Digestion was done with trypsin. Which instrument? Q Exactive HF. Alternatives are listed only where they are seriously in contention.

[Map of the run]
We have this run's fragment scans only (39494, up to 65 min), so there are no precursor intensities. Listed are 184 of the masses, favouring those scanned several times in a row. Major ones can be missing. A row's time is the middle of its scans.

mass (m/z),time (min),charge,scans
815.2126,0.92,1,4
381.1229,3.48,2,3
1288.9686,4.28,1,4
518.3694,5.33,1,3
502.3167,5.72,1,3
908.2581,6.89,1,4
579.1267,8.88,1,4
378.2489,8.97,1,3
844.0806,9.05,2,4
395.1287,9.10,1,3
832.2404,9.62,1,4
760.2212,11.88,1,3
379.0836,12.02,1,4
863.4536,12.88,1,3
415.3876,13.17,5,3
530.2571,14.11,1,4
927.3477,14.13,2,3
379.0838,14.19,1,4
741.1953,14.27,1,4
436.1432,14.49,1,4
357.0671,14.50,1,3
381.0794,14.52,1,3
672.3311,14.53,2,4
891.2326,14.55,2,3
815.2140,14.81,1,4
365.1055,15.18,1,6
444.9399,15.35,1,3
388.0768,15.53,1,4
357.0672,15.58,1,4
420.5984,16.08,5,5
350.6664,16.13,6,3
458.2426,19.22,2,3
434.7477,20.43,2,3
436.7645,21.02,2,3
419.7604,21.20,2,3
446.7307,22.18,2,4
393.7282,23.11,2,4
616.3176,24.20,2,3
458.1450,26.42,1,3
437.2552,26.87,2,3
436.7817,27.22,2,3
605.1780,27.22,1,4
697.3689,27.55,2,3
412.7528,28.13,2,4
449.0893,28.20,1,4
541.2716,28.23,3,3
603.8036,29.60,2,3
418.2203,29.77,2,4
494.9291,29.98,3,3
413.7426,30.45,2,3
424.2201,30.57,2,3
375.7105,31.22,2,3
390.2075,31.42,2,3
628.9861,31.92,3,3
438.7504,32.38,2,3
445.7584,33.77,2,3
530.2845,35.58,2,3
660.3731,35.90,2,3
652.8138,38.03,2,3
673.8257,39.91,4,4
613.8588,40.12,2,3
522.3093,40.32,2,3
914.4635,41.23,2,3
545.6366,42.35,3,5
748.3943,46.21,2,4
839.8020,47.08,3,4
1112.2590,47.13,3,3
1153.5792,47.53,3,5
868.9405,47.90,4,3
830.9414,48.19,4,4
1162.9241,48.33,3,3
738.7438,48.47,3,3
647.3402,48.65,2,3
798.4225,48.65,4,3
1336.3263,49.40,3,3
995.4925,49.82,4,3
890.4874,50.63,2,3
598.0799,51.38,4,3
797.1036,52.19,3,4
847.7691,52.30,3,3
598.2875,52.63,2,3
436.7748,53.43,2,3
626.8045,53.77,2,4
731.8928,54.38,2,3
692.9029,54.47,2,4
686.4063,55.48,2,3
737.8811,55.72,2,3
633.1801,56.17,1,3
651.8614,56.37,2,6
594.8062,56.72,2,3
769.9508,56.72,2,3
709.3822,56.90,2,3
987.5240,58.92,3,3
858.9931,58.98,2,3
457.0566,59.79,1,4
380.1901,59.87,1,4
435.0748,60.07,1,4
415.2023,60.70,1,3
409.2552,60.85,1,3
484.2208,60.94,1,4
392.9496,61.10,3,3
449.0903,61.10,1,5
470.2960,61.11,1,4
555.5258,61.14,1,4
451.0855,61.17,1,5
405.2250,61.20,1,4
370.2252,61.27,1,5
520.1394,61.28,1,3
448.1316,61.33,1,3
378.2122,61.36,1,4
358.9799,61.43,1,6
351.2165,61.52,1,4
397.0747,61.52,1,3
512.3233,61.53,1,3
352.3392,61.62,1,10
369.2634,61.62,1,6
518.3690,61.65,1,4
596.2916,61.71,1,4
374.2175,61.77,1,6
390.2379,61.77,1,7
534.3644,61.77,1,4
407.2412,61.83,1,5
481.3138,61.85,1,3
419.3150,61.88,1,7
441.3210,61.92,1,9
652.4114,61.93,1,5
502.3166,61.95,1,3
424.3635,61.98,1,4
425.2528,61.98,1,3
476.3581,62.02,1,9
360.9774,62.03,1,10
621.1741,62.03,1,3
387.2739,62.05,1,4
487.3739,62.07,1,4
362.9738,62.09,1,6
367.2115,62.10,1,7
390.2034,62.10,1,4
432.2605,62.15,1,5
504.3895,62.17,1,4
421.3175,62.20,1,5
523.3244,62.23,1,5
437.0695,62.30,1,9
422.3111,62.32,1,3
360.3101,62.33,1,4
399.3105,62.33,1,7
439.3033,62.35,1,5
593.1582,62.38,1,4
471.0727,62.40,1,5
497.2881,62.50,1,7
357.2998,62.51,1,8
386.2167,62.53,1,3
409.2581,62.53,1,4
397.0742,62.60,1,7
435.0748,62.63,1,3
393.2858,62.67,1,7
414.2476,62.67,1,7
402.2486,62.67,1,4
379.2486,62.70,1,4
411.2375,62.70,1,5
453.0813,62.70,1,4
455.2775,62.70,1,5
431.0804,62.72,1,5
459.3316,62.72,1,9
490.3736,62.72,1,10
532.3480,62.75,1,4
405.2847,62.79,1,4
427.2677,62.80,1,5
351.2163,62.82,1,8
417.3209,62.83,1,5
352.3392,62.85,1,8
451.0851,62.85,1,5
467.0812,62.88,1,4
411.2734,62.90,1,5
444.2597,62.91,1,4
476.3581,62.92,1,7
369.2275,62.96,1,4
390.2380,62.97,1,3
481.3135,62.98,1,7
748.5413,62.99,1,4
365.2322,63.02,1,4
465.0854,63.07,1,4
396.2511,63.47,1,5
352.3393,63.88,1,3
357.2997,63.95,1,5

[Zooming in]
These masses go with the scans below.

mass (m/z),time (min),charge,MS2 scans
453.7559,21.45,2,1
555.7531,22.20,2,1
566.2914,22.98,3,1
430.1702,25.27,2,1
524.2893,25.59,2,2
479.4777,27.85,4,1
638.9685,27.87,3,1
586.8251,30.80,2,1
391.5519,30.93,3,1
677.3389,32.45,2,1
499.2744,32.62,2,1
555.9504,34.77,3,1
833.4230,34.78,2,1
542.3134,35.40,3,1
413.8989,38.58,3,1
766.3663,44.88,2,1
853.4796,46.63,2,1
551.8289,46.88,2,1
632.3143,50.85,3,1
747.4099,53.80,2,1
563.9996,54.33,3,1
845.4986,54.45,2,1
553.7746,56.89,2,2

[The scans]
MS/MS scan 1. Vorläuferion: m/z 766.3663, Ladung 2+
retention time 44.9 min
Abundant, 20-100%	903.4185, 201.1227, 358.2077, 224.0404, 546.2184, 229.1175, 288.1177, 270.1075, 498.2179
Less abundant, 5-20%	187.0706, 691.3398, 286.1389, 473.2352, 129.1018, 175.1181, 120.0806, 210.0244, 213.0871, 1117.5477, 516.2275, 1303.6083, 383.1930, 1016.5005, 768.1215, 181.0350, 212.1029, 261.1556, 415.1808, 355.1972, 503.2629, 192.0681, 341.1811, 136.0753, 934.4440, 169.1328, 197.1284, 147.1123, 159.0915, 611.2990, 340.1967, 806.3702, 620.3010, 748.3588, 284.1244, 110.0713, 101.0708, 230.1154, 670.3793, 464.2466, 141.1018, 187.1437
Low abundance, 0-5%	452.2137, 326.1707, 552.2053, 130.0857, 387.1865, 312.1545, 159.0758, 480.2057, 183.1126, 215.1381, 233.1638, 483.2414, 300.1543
Proposed peptides:
1) DIGETIPDAFDPNK - very high
Labelled peaks:
y8 903.42
a2 201.12
y3 358.21
int PDAFD 546.22
b2 229.12
int GET 288.12
int GET-H2O 270.11
b5-H2O 498.22
int GE 187.07
y6 691.34
b3 286.14
y4 473.24
y1-H2O 129.10
imm(F) 120.08
int PD 213.09
y10 1117.55
b5 516.23
y12 1303.61
y9 1016.50
int PN 212.10
y2 261.16
b4 415.18
y3-NH3 341.18
int TI-H2O 197.13
y1 147.11
b6-H2O 611.30
y3-H2O 340.20
y7 806.37
y5 620.30
int PDA 284.12
int TI-CO 187.14
y8^2 452.21
int IPD 326.17
y1-NH3 130.09
a4 387.19
int GE-CO 159.08
int TI 215.14
int IGE 300.15

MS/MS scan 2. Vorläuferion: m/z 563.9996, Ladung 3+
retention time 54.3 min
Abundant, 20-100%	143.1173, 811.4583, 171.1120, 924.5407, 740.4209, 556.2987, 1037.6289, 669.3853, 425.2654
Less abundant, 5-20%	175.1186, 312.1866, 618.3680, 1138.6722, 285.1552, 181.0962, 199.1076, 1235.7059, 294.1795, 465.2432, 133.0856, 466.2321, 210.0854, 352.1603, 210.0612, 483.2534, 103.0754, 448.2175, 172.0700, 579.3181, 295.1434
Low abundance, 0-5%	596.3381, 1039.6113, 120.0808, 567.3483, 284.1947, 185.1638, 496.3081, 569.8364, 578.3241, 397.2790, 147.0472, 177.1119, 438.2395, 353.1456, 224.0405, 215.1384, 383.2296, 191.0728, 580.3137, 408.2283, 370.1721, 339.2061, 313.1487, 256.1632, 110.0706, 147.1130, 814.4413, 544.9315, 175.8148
Proposed peptides:
1) AVIGNPTLIAAIMLHR - very high
Labelled peaks:
a2 143.12
y7 811.46
b2 171.11
y8 924.54
y6 740.42
y4 556.30
y9 1037.63
y5 669.39
y3 425.27
y1 175.12
y11^2 618.37
y10 1138.67
int IGN 285.16
int PT-H2O 181.10
int PT 199.11
y11 1235.71
int GN 172.07
int PTLIAA 567.35
b3 284.19
int PTLIA 496.31
y10^2 569.84
b5-NH3 438.24
int TL 215.14
y3-NH3 408.23
int GNPT 370.17
int NPT 313.15
int IAA 256.16
imm(H) 110.07

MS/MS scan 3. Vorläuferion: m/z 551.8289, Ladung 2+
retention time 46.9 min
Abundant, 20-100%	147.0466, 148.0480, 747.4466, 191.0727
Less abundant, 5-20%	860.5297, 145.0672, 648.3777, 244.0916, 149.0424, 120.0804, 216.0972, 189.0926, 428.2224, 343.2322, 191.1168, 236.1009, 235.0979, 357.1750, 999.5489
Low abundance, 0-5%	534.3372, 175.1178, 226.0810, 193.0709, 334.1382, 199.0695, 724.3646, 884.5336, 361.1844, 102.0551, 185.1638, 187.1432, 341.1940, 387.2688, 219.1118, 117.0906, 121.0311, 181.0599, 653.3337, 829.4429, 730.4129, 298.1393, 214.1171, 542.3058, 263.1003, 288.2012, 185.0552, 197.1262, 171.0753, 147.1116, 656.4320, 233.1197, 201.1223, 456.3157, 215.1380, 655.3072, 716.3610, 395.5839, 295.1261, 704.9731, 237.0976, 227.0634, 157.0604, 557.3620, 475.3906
Proposed peptides:
1) AFDIVTLPVK - high
Labelled peaks:
imm(F) 120.08
y3 343.23
a2 191.12
b3 334.14
y8 884.53
b2 219.11
y1 147.11
y6 656.43
y4 456.32
y5 557.36
Probably mixed in: NEIVNFVLR (2+, m/z 552.31): y1 175.12, b2 244.09, y2 288.20, b3 357.18, y3 387.27, y4 534.34, y5 648.38, y6 747.45, y7 860.53

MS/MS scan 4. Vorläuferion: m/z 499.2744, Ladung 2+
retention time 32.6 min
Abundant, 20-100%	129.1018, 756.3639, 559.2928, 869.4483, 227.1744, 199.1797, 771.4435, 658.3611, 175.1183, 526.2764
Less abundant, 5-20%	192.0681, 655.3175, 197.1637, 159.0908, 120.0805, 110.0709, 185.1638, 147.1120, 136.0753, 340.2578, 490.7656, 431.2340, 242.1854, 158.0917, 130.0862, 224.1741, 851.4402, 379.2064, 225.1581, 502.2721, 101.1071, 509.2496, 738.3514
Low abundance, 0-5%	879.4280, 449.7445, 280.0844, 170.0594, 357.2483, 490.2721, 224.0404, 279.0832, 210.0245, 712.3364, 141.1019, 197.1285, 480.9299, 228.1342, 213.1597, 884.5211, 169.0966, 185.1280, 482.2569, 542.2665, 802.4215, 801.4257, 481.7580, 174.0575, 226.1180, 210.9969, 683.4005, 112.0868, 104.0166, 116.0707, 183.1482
Proposed peptides:
1) KLTEFGFR - high
Labelled peaks:
y6 756.36
y7 869.45
y1 175.12
y4 526.28
y5 655.32
imm(F) 120.08
parent-NH3^2 490.77
b2 242.19
y1-NH3 158.09
b2-H2O 224.17
y7-H2O 851.44
y3 379.21
b2-NH3 225.16
a1 101.11
y4-NH3 509.25
y6-H2O 738.35
parent-H2O^2 490.27
imm(R-NH3) 112.09

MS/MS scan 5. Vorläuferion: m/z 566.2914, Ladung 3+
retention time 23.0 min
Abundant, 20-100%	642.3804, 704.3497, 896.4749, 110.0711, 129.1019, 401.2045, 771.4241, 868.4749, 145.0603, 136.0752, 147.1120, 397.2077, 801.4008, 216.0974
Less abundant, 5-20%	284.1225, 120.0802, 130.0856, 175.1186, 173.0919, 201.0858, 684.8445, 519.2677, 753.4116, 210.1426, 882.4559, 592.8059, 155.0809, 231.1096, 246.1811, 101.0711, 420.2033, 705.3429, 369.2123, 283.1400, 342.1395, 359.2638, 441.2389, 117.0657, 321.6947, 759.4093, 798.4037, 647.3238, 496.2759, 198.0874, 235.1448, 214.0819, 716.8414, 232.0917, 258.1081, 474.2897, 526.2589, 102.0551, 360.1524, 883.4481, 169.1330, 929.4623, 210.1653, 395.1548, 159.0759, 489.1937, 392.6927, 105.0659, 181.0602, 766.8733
Proposed peptides:
1) TGFIRPSHPGQVMNR - high
Labelled peaks:
y6 704.35
b8 896.47
imm(H) 110.07
y7^2 401.20
a8 868.47
y7 801.40
imm(F) 120.08
y1 175.12
y4 519.27
imm(Q) 101.07
y3 420.20
int PGQ 283.14
b7 759.41
y14^2 798.40
y5 647.32
b2 159.08
y7-NH3^2 392.69
Probably mixed in: SGSQEPADIVK (2+, m/z 565.79): b2 145.06, y1 147.11, b3 232.09, y2 246.18, y3 359.26, b4 360.15, y4 474.29, b5 489.19, y6 642.38, y7 771.42

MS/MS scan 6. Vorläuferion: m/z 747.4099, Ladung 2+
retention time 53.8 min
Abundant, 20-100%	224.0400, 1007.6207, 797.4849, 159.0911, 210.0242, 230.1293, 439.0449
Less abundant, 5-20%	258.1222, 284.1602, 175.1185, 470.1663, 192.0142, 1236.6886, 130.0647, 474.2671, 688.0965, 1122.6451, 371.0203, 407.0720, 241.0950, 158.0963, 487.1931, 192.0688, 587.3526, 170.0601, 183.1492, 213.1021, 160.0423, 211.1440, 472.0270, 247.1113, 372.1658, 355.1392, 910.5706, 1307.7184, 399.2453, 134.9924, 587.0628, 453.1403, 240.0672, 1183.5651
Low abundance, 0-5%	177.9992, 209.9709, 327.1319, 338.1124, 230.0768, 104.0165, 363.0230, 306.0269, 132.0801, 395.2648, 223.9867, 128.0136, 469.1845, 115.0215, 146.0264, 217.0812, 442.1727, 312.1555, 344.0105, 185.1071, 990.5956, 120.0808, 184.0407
Proposed peptides:
1) WANDPLPIIALDR - very high
Labelled peaks:
y9 1007.62
y7 797.48
imm(W) 159.09
a2 230.13
b2 258.12
y1 175.12
b4-NH3 470.17
y11 1236.69
y4 474.27
y10 1122.65
b4 487.19
y5 587.35
int PL-CO 183.15
int PL 211.14
b3 372.17
b3-NH3 355.14
y8 910.57
y12 1307.72
y7^2 399.25
int ND 230.08
int PIIA 395.26
b4-H2O 469.18
y9-NH3 990.60

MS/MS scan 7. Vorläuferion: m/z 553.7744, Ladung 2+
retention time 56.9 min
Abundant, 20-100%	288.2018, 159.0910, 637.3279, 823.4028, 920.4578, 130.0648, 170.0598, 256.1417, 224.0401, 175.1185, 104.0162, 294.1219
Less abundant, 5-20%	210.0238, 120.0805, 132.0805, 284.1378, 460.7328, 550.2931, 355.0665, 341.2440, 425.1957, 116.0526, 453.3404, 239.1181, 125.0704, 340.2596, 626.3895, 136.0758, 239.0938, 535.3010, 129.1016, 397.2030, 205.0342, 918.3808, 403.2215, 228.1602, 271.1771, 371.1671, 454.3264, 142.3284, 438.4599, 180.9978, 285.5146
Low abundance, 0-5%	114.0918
Proposed peptides:
1) WPWSFDLR - very high
Labelled peaks:
y2 288.20
imm(W) 159.09
y5 637.33
y6 823.40
y7 920.46
a2 256.14
y1 175.12
imm(F) 120.08
b2 284.14
y7^2 460.73
y4 550.29
y2-NH3 271.18
int PWS 371.17

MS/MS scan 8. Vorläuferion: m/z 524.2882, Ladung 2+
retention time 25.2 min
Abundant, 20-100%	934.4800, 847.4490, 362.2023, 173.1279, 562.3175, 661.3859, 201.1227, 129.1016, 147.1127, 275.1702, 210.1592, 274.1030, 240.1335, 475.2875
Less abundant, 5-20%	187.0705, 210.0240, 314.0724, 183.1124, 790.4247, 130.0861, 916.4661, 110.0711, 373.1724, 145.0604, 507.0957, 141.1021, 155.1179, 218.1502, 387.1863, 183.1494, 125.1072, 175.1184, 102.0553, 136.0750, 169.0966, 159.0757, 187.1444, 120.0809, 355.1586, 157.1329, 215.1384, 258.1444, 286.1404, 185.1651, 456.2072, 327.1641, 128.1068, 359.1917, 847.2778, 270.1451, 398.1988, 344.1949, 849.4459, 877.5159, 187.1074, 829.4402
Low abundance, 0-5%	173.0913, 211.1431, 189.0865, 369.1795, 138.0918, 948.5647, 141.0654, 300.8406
Proposed peptides:
1) LSGEVSISGAK - very high
Labelled peaks:
y10 934.48
y9 847.45
y4 362.20
a2 173.13
y6 562.32
y7 661.39
b2 201.12
y1-H2O 129.10
y1 147.11
y3 275.17
int SGE 274.10
b3-H2O 240.13
y5 475.29
int GE 187.07
b2-H2O 183.11
y8 790.42
y1-NH3 130.09
y10-H2O 916.47
int SGEV 373.17
int SG 145.06
y2 218.15
b4 387.19
imm(E) 102.06
int VS-H2O 169.10
int GE-CO 159.08
b3 258.14
int GEV 286.14
a4 359.19
y4-H2O 344.19
int VS 187.11
y9-H2O 829.44
b4-H2O 369.18

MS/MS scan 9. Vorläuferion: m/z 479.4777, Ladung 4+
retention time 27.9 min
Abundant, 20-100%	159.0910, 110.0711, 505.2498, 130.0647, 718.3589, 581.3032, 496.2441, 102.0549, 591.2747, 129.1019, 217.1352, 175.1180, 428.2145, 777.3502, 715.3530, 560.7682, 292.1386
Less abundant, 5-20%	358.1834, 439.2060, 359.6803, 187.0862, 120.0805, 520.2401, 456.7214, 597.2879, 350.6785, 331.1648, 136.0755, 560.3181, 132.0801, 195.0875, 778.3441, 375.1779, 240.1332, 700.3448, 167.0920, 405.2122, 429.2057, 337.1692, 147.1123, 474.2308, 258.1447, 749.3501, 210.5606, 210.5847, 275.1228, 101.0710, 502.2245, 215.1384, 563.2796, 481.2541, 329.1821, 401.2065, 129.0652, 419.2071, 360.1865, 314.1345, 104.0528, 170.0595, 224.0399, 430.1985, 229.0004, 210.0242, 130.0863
Proposed peptides:
1) KEFDAWEPGHHTGTFR - very high
Labelled peaks:
imm(W) 159.09
imm(H) 110.07
y9^2 505.25
y6 718.36
y5 581.30
y9-H2O^2 496.24
imm(E) 102.05
b5 591.27
y1 175.12
y7^2 428.21
b6 777.35
y10-H2O^2 560.77
int PGH 292.14
y6^2 359.68
imm(F) 120.08
b4 520.24
y8^2 456.72
y6-H2O^2 350.68
int GH 195.09
b2-H2O 240.13
y6-H2O 700.34
int GH-CO 167.09
b3 405.21
y9^3 337.17
b2 258.14
int HH 275.12
b8^2 502.22
a5 563.28
y7-H2O^2 419.21

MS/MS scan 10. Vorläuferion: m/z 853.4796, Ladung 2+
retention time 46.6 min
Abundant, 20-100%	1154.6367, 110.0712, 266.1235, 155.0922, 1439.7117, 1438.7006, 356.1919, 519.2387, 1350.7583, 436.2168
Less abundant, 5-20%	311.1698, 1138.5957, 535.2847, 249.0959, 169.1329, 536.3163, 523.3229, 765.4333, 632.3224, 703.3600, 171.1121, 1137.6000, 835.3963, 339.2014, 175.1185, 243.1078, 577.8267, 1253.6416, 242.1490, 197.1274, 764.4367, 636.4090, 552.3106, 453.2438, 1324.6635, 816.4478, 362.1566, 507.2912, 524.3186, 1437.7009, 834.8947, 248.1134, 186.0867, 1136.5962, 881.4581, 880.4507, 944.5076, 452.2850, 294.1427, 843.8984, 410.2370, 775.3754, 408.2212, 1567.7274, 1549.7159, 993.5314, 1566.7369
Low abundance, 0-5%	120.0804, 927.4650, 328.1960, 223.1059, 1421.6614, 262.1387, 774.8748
Proposed peptides:
1) LGANPVPLQLAIGAEDK - very high
Labelled peaks:
y11 1154.64
b4 356.19
y5 519.24
y13 1350.76
b5-NH3 436.22
int NPV 311.17
b6-NH3 535.28
int PLQLA 523.32
y6 632.32
y7 703.36
b2 171.11
int PLQ 339.20
int GAN 243.11
y11^2 577.83
b3 242.15
int PLQLAI 636.41
b6 552.31
b5 453.24
y8 816.45
a6 524.32
y9 944.51
int PLQL 452.29
int NPVP 408.22
a4 328.20
y2 262.14

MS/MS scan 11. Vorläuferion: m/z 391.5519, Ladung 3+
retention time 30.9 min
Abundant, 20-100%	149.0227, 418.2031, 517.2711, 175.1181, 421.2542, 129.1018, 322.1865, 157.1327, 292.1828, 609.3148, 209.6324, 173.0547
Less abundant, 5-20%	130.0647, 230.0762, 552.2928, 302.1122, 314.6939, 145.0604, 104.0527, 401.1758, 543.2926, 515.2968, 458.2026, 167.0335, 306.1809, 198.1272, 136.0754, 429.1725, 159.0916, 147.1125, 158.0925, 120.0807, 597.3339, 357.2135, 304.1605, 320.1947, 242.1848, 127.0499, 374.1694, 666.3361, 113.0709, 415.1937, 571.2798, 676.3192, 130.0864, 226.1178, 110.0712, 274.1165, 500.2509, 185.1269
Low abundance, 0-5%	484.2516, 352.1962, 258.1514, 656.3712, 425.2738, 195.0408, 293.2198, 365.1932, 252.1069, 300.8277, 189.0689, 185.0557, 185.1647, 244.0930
Proposed peptides:
1) LKDWIVNER - very high
Labelled peaks:
y3 418.20
y4 517.27
y1 175.12
y3-NH3 401.18
b4 543.29
a4 515.30
imm(W) 159.09
y1-NH3 158.09
b3 357.21
y2 304.16
b2 242.18
int DWI 415.19
y4-NH3 500.25
b5 656.37
Probably mixed in: DGGMVFR (2+, m/z 391.19): b2 173.05, b3 230.08, y2 322.19, y3 421.25, y4 552.29, y5 609.31, y6 666.34

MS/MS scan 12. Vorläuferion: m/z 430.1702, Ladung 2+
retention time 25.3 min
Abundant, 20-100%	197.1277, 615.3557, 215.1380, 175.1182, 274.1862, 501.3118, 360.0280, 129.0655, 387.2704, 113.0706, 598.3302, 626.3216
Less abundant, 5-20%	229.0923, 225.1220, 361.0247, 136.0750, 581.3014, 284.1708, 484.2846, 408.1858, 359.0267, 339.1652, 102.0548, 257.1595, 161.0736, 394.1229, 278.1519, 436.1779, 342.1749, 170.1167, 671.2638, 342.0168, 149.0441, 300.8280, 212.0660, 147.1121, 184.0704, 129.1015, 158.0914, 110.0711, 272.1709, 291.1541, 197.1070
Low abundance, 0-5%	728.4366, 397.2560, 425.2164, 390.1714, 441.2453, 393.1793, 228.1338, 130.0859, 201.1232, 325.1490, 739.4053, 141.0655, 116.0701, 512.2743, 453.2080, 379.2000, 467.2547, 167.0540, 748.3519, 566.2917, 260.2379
Proposed peptides:
1) GMYDDMK - moderate
Labelled peaks:
imm(Y) 136.08
a2 161.07
y2 278.15
y5 671.26
y1 147.11
y1-H2O 129.10
y3 393.18
y1-NH3 130.09

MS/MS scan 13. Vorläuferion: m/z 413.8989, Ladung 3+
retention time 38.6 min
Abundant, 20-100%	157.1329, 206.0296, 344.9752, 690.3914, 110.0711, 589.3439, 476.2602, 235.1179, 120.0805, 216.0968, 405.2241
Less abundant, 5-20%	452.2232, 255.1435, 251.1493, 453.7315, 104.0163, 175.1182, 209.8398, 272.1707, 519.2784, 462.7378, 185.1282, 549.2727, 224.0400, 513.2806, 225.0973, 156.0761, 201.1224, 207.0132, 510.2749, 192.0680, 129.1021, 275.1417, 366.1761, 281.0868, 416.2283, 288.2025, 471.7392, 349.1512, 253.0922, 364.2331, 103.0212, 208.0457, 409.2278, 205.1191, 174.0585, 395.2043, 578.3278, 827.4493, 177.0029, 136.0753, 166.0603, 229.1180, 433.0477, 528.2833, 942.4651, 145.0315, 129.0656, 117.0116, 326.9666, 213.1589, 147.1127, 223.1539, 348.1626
Proposed peptides:
1) LHLVDLPGYGR - high
Labelled peaks:
imm(H) 110.07
y4 452.22
b2 251.15
y1 175.12
y5 549.27
y5^2 275.14
b3 364.23
y3 395.20
b5 578.33
imm(Y) 136.08
a2 223.15
Probably mixed in: AILNHTLGFPR (3+, m/z 413.57): b2 185.13, y2 272.17, y4 476.26, y5 589.34, y6 690.39, y7 827.45

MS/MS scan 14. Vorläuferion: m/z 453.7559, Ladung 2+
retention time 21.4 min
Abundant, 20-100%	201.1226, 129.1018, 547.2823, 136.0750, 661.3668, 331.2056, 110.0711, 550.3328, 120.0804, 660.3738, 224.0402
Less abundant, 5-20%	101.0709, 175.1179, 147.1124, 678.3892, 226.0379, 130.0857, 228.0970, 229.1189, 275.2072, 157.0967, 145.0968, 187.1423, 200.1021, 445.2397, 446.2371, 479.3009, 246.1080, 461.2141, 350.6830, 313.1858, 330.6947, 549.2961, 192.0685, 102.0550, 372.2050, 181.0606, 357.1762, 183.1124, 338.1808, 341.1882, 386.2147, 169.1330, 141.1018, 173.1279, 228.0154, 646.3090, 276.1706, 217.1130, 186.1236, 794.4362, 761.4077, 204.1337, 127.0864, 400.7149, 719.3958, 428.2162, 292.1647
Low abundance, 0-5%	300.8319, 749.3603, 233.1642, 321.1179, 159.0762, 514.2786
Proposed peptides:
1) DLQAGFKK - very high
Labelled peaks:
a2 201.12
y1-H2O 129.10
y6-NH3 661.37
y5 550.33
imm(F) 120.08
imm(Q) 101.07
y1 147.11
y6 678.39
y1-NH3 130.09
b2 229.12
y2 275.21
parent-NH3^2 445.24
y4 479.30
int LQA 313.19
b3 357.18
b4 428.22

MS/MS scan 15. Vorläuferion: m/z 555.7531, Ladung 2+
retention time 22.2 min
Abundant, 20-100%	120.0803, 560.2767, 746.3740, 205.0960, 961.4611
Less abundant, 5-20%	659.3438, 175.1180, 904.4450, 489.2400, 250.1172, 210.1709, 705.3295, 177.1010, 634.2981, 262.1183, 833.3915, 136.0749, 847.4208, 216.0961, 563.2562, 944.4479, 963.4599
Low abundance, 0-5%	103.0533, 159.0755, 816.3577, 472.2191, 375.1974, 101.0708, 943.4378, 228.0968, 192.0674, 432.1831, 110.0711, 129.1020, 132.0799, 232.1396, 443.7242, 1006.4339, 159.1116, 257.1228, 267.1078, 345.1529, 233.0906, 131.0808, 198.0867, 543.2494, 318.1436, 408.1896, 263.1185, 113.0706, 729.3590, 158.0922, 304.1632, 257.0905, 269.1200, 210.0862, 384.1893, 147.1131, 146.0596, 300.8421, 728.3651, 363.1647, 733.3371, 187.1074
Proposed peptides:
1) NYQAAAMEGR - very high
Labelled peaks:
y1 175.12
a2 250.12
y7 705.33
y6 634.30
y8 833.39
imm(Y) 136.07
y5 563.26
y8-NH3 816.36
imm(Q) 101.07
y2 232.14
y8-H2O^2 408.19
y1-NH3 158.09

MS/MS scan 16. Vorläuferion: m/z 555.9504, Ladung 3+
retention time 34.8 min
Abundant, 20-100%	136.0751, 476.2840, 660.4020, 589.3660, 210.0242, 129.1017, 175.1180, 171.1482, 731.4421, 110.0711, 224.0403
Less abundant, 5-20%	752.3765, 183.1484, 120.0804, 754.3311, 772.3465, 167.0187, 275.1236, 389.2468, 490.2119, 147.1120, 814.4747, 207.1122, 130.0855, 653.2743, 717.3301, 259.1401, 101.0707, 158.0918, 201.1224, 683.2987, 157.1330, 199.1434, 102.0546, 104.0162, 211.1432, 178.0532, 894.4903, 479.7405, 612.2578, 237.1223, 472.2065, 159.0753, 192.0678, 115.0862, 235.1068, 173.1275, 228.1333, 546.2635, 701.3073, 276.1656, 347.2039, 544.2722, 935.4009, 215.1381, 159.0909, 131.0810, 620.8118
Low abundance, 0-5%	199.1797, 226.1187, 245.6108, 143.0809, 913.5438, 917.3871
Proposed peptides:
1) EENKEAAYAALSLTR - very high
Labelled peaks:
imm(Y) 136.08
y4 476.28
y6 660.40
y5 589.37
y1 175.12
y7 731.44
b7-H2O 754.33
b7 772.35
y3 389.25
int AY-CO 207.11
y2-NH3 259.14
y1-NH3 158.09
int LS 201.12
b6-H2O 683.30
a1 102.05
y8 894.49
b5-H2O 612.26
int AA-CO 115.09
int AY 235.11
int LS-CO 173.13
b6 701.31
y2 276.17
b8 935.40
int LT 215.14
int AA 143.08
b8-H2O 917.39

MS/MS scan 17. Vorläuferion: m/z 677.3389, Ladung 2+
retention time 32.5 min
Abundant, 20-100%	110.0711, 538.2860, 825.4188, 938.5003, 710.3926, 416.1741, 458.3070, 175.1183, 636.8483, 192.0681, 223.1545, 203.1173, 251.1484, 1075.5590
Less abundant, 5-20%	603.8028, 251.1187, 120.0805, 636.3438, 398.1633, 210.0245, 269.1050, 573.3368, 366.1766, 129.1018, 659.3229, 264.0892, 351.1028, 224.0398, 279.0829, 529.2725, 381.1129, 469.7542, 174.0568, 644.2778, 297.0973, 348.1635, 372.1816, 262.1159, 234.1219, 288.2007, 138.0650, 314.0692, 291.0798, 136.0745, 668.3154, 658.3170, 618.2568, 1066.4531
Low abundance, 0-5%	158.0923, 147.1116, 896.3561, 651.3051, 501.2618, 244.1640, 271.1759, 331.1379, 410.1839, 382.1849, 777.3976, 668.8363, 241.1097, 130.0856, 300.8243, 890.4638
Proposed peptides:
1) FMHLDHDGIIR - very high
Labelled peaks:
imm(H) 110.07
y9^2 538.29
y7 825.42
y8 938.50
y6 710.39
b3 416.17
y4 458.31
y1 175.12
int HL-CO 223.15
int HL 251.15
y9 1075.56
y10^2 603.80
a2 251.12
imm(F) 120.08
b3-H2O 398.16
int MH 269.11
y5 573.34
int HLD 366.18
y9-H2O^2 529.27
y8^2 469.75
b5 644.28
y2 288.20
y1-NH3 158.09
y2-NH3 271.18
int MH-CO 241.11

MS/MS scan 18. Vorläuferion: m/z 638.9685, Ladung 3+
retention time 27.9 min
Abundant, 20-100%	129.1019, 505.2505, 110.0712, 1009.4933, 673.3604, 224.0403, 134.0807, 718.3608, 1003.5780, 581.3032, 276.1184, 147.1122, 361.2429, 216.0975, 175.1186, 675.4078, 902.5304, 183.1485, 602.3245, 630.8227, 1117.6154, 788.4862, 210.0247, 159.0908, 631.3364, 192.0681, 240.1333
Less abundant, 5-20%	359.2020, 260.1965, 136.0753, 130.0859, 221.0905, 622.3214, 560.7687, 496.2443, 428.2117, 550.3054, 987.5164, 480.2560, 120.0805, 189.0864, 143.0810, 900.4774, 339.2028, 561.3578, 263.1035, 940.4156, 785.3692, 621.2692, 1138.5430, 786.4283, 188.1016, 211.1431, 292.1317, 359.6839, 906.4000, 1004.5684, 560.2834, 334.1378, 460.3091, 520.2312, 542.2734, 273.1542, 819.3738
The same neutral mass as scan 9, in a different charge state and at about the same time. Shared peaks include that scan's y1, y5, y6, y6^2, y7^2 and y9^2.
Proposed peptides:
1) KEFDAWEPGHHTGTFR - very high
Labelled peaks:
y9^2 505.25
imm(H) 110.07
y9 1009.49
y6 718.36
y5 581.30
y1 175.12
imm(W) 159.09
b2-H2O 240.13
y10-H2O^2 560.77
y9-H2O^2 496.24
y7^2 428.21
y4 480.26
imm(F) 120.08
y10 1138.54
y6^2 359.68
b7 906.40
int FDA 334.14

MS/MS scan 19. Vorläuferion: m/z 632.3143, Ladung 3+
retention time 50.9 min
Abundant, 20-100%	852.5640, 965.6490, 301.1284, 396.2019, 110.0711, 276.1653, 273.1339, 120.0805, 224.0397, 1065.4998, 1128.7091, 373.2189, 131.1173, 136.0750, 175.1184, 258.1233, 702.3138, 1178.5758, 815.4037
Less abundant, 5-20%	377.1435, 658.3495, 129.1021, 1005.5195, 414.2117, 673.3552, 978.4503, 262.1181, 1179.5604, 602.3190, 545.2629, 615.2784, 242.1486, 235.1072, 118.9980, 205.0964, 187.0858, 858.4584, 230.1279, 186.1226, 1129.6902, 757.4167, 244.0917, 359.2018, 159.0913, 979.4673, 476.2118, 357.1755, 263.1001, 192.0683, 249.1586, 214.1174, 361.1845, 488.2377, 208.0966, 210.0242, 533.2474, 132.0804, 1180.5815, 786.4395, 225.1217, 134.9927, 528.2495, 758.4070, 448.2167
Proposed peptides:
1) LQDFNVLSYLSSHDTR - high
2) LQDFNVLSYISSHDTR - very low
Mass alone cannot separate the I and L versions.
Labelled peaks, taking the likeliest candidate:
imm(H) 110.07
y2 276.17
imm(F) 120.08
y9 1065.50
imm(Y) 136.08
y1 175.12
y6 702.31
y10 1178.58
y7 815.40
int DFN 377.14
y5 615.28
b2 242.15
int DFNV 476.21
b3 357.18
int FNV 361.18
y9^2 533.25
b2-NH3 225.12
y4 528.25
Probably mixed in: AWFTVLGDPTR (2+, m/z 631.83): b2 258.12, y3 373.22, y5 545.26, y6 658.35, y7 757.42, y8 858.46

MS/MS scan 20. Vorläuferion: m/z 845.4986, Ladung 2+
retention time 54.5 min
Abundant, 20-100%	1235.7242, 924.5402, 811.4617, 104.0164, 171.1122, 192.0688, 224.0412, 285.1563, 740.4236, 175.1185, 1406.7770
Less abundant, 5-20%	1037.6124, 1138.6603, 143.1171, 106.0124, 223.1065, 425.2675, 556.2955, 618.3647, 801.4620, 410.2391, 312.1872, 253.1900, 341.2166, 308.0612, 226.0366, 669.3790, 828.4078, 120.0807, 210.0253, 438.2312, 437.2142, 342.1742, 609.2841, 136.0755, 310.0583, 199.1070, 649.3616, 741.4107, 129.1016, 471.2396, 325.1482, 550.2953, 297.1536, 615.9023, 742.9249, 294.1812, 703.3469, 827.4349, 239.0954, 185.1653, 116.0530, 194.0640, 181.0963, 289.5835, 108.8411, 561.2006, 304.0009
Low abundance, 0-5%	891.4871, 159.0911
Same neutral mass as scan 2, in a different charge state and at about the same time. Recurring here: scan 2's y5, y6, y7, y8, y9, y10, y11 and y11^2.
Proposed peptides:
1) AVIGNPTLIAAIMLHR - very high
Labelled peaks:
y11 1235.72
y8 924.54
y7 811.46
b2 171.11
int IGN 285.16
y6 740.42
y1 175.12
y13 1406.78
y9 1037.61
y10 1138.66
a2 143.12
y3 425.27
y4 556.30
y11^2 618.36
y15-NH3^2 801.46
b4 341.22
y5 669.38
b5-NH3 438.23
int PT 199.11
int PT-H2O 181.10

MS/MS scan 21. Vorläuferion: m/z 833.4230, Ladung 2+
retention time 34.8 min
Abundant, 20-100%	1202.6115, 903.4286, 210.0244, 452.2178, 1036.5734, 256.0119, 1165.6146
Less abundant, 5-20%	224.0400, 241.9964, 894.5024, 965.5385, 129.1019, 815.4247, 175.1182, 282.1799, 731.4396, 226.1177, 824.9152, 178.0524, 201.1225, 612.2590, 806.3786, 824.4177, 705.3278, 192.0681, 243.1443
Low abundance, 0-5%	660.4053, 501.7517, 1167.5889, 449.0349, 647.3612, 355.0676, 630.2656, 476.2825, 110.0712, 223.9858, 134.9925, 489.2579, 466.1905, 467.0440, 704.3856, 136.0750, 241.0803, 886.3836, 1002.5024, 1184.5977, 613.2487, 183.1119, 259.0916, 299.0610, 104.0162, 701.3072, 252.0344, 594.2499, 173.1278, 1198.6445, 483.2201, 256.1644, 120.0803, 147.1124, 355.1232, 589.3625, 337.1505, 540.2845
Same neutral mass as scan 16, in a different charge state and at about the same time. Shared peaks include that scan's b6, y1, y4, y5, y6, y7 and y8.
Proposed peptides:
1) EENKEAAYAALSLTR - very high
Labelled peaks:
y10 1036.57
y11 1165.61
y8 894.50
y9 965.54
y1 175.12
y7 731.44
parent-NH3^2 824.92
b5-H2O 612.26
parent-H2O^2 824.42
y6 660.41
y12^2 647.36
b5 630.27
y4 476.28
y13^2 704.39
imm(Y) 136.08
b2-H2O 241.08
b5-NH3 613.25
b2 259.09
b6 701.31
b4-H2O 483.22
int AAL 256.16
b3-H2O 355.12
y5 589.36

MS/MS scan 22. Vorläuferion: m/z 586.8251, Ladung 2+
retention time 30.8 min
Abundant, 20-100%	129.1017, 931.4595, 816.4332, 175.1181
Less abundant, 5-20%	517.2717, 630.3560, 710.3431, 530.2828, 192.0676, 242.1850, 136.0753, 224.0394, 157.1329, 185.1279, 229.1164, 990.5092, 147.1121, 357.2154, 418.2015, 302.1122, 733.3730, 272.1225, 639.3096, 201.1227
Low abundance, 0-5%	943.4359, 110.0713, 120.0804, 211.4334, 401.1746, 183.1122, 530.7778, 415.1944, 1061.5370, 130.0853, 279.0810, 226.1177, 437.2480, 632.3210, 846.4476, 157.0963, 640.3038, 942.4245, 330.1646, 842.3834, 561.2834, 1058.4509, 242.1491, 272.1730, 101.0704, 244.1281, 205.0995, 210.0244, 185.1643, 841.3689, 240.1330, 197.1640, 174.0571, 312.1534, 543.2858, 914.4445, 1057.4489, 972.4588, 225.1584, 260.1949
The same neutral mass as scan 11, at another charge and at about the same time. Shared peaks include that scan's b2, b3, b4, y1, y3 and y4.
Proposed peptides:
1) LKDWIVNER - very high
Labelled peaks:
y7 931.46
y6 816.43
y1 175.12
y4 517.27
y5 630.36
y8^2 530.28
b2 242.19
b3 357.22
y3 418.20
y3-NH3 401.17
int DWI 415.19
b4 543.29
y7-NH3 914.44
b2-NH3 225.16
Probably mixed in: LAGSLTAGDELK (2+, m/z 587.82): y1 147.11, b2 185.13, b3 242.15, y2 260.19, y5 561.28, y6 632.32, y7 733.37, y8 846.45, y10 990.51, y11 1061.54

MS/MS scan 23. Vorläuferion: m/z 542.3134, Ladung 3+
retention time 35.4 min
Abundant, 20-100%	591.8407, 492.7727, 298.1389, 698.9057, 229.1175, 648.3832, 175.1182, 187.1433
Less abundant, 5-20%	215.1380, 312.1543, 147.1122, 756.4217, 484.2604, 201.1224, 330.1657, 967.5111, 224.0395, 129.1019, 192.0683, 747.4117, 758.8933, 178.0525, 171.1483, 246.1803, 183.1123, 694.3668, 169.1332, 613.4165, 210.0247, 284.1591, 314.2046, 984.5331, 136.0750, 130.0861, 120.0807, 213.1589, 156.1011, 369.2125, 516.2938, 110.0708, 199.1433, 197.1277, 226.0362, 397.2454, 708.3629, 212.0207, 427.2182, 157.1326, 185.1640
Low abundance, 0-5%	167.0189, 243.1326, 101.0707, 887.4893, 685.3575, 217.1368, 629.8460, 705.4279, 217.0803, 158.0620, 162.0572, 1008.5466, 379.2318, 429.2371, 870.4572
Proposed peptides:
1) LDTIVVPTNRPMIR - very high
Labelled peaks:
y10^2 591.84
y8^2 492.77
y12^2 698.91
b2 229.12
y11^2 648.38
y1 175.12
int TI-CO 187.14
int TI 215.14
b3-H2O 312.15
y13^2 756.42
y8-NH3^2 484.26
a2 201.12
b3 330.17
y8-NH3 967.51
y13-H2O^2 747.41
int VV-CO 171.15
int VP-CO 169.13
int TIV 314.20
y8 984.53
int IV 213.16
y4 516.29
int VV 199.14
int VP 197.13
int VVPT 397.25
int IV-CO 185.16
y7 887.49
int DT 217.08
y7-NH3 870.46

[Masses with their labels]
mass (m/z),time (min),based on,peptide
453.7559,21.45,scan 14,DLQAGFKK
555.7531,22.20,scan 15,NYQAAAMEGR
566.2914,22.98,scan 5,TGFIRPSHPGQVMNR
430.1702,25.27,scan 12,GMYDDMK (uncertain)
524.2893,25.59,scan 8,LSGEVSISGAK
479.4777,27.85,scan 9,KEFDAWEPGHHTGTFR
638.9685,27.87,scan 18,KEFDAWEPGHHTGTFR
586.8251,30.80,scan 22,LKDWIVNER
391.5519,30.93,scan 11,LKDWIVNER
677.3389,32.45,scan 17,FMHLDHDGIIR
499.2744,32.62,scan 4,KLTEFGFR
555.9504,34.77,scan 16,EENKEAAYAALSLTR
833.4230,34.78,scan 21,EENKEAAYAALSLTR
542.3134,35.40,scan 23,LDTIVVPTNRPMIR
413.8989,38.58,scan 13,LHLVDLPGYGR
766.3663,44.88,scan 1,DIGETIPDAFDPNK
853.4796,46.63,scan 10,LGANPVPLQLAIGAEDK
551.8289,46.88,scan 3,AFDIVTLPVK
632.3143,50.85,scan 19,LQDFNVLSYLSSHDTR
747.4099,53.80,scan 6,WANDPLPIIALDR
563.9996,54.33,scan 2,AVIGNPTLIAAIMLHR
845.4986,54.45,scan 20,AVIGNPTLIAAIMLHR
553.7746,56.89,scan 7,WPWSFDLR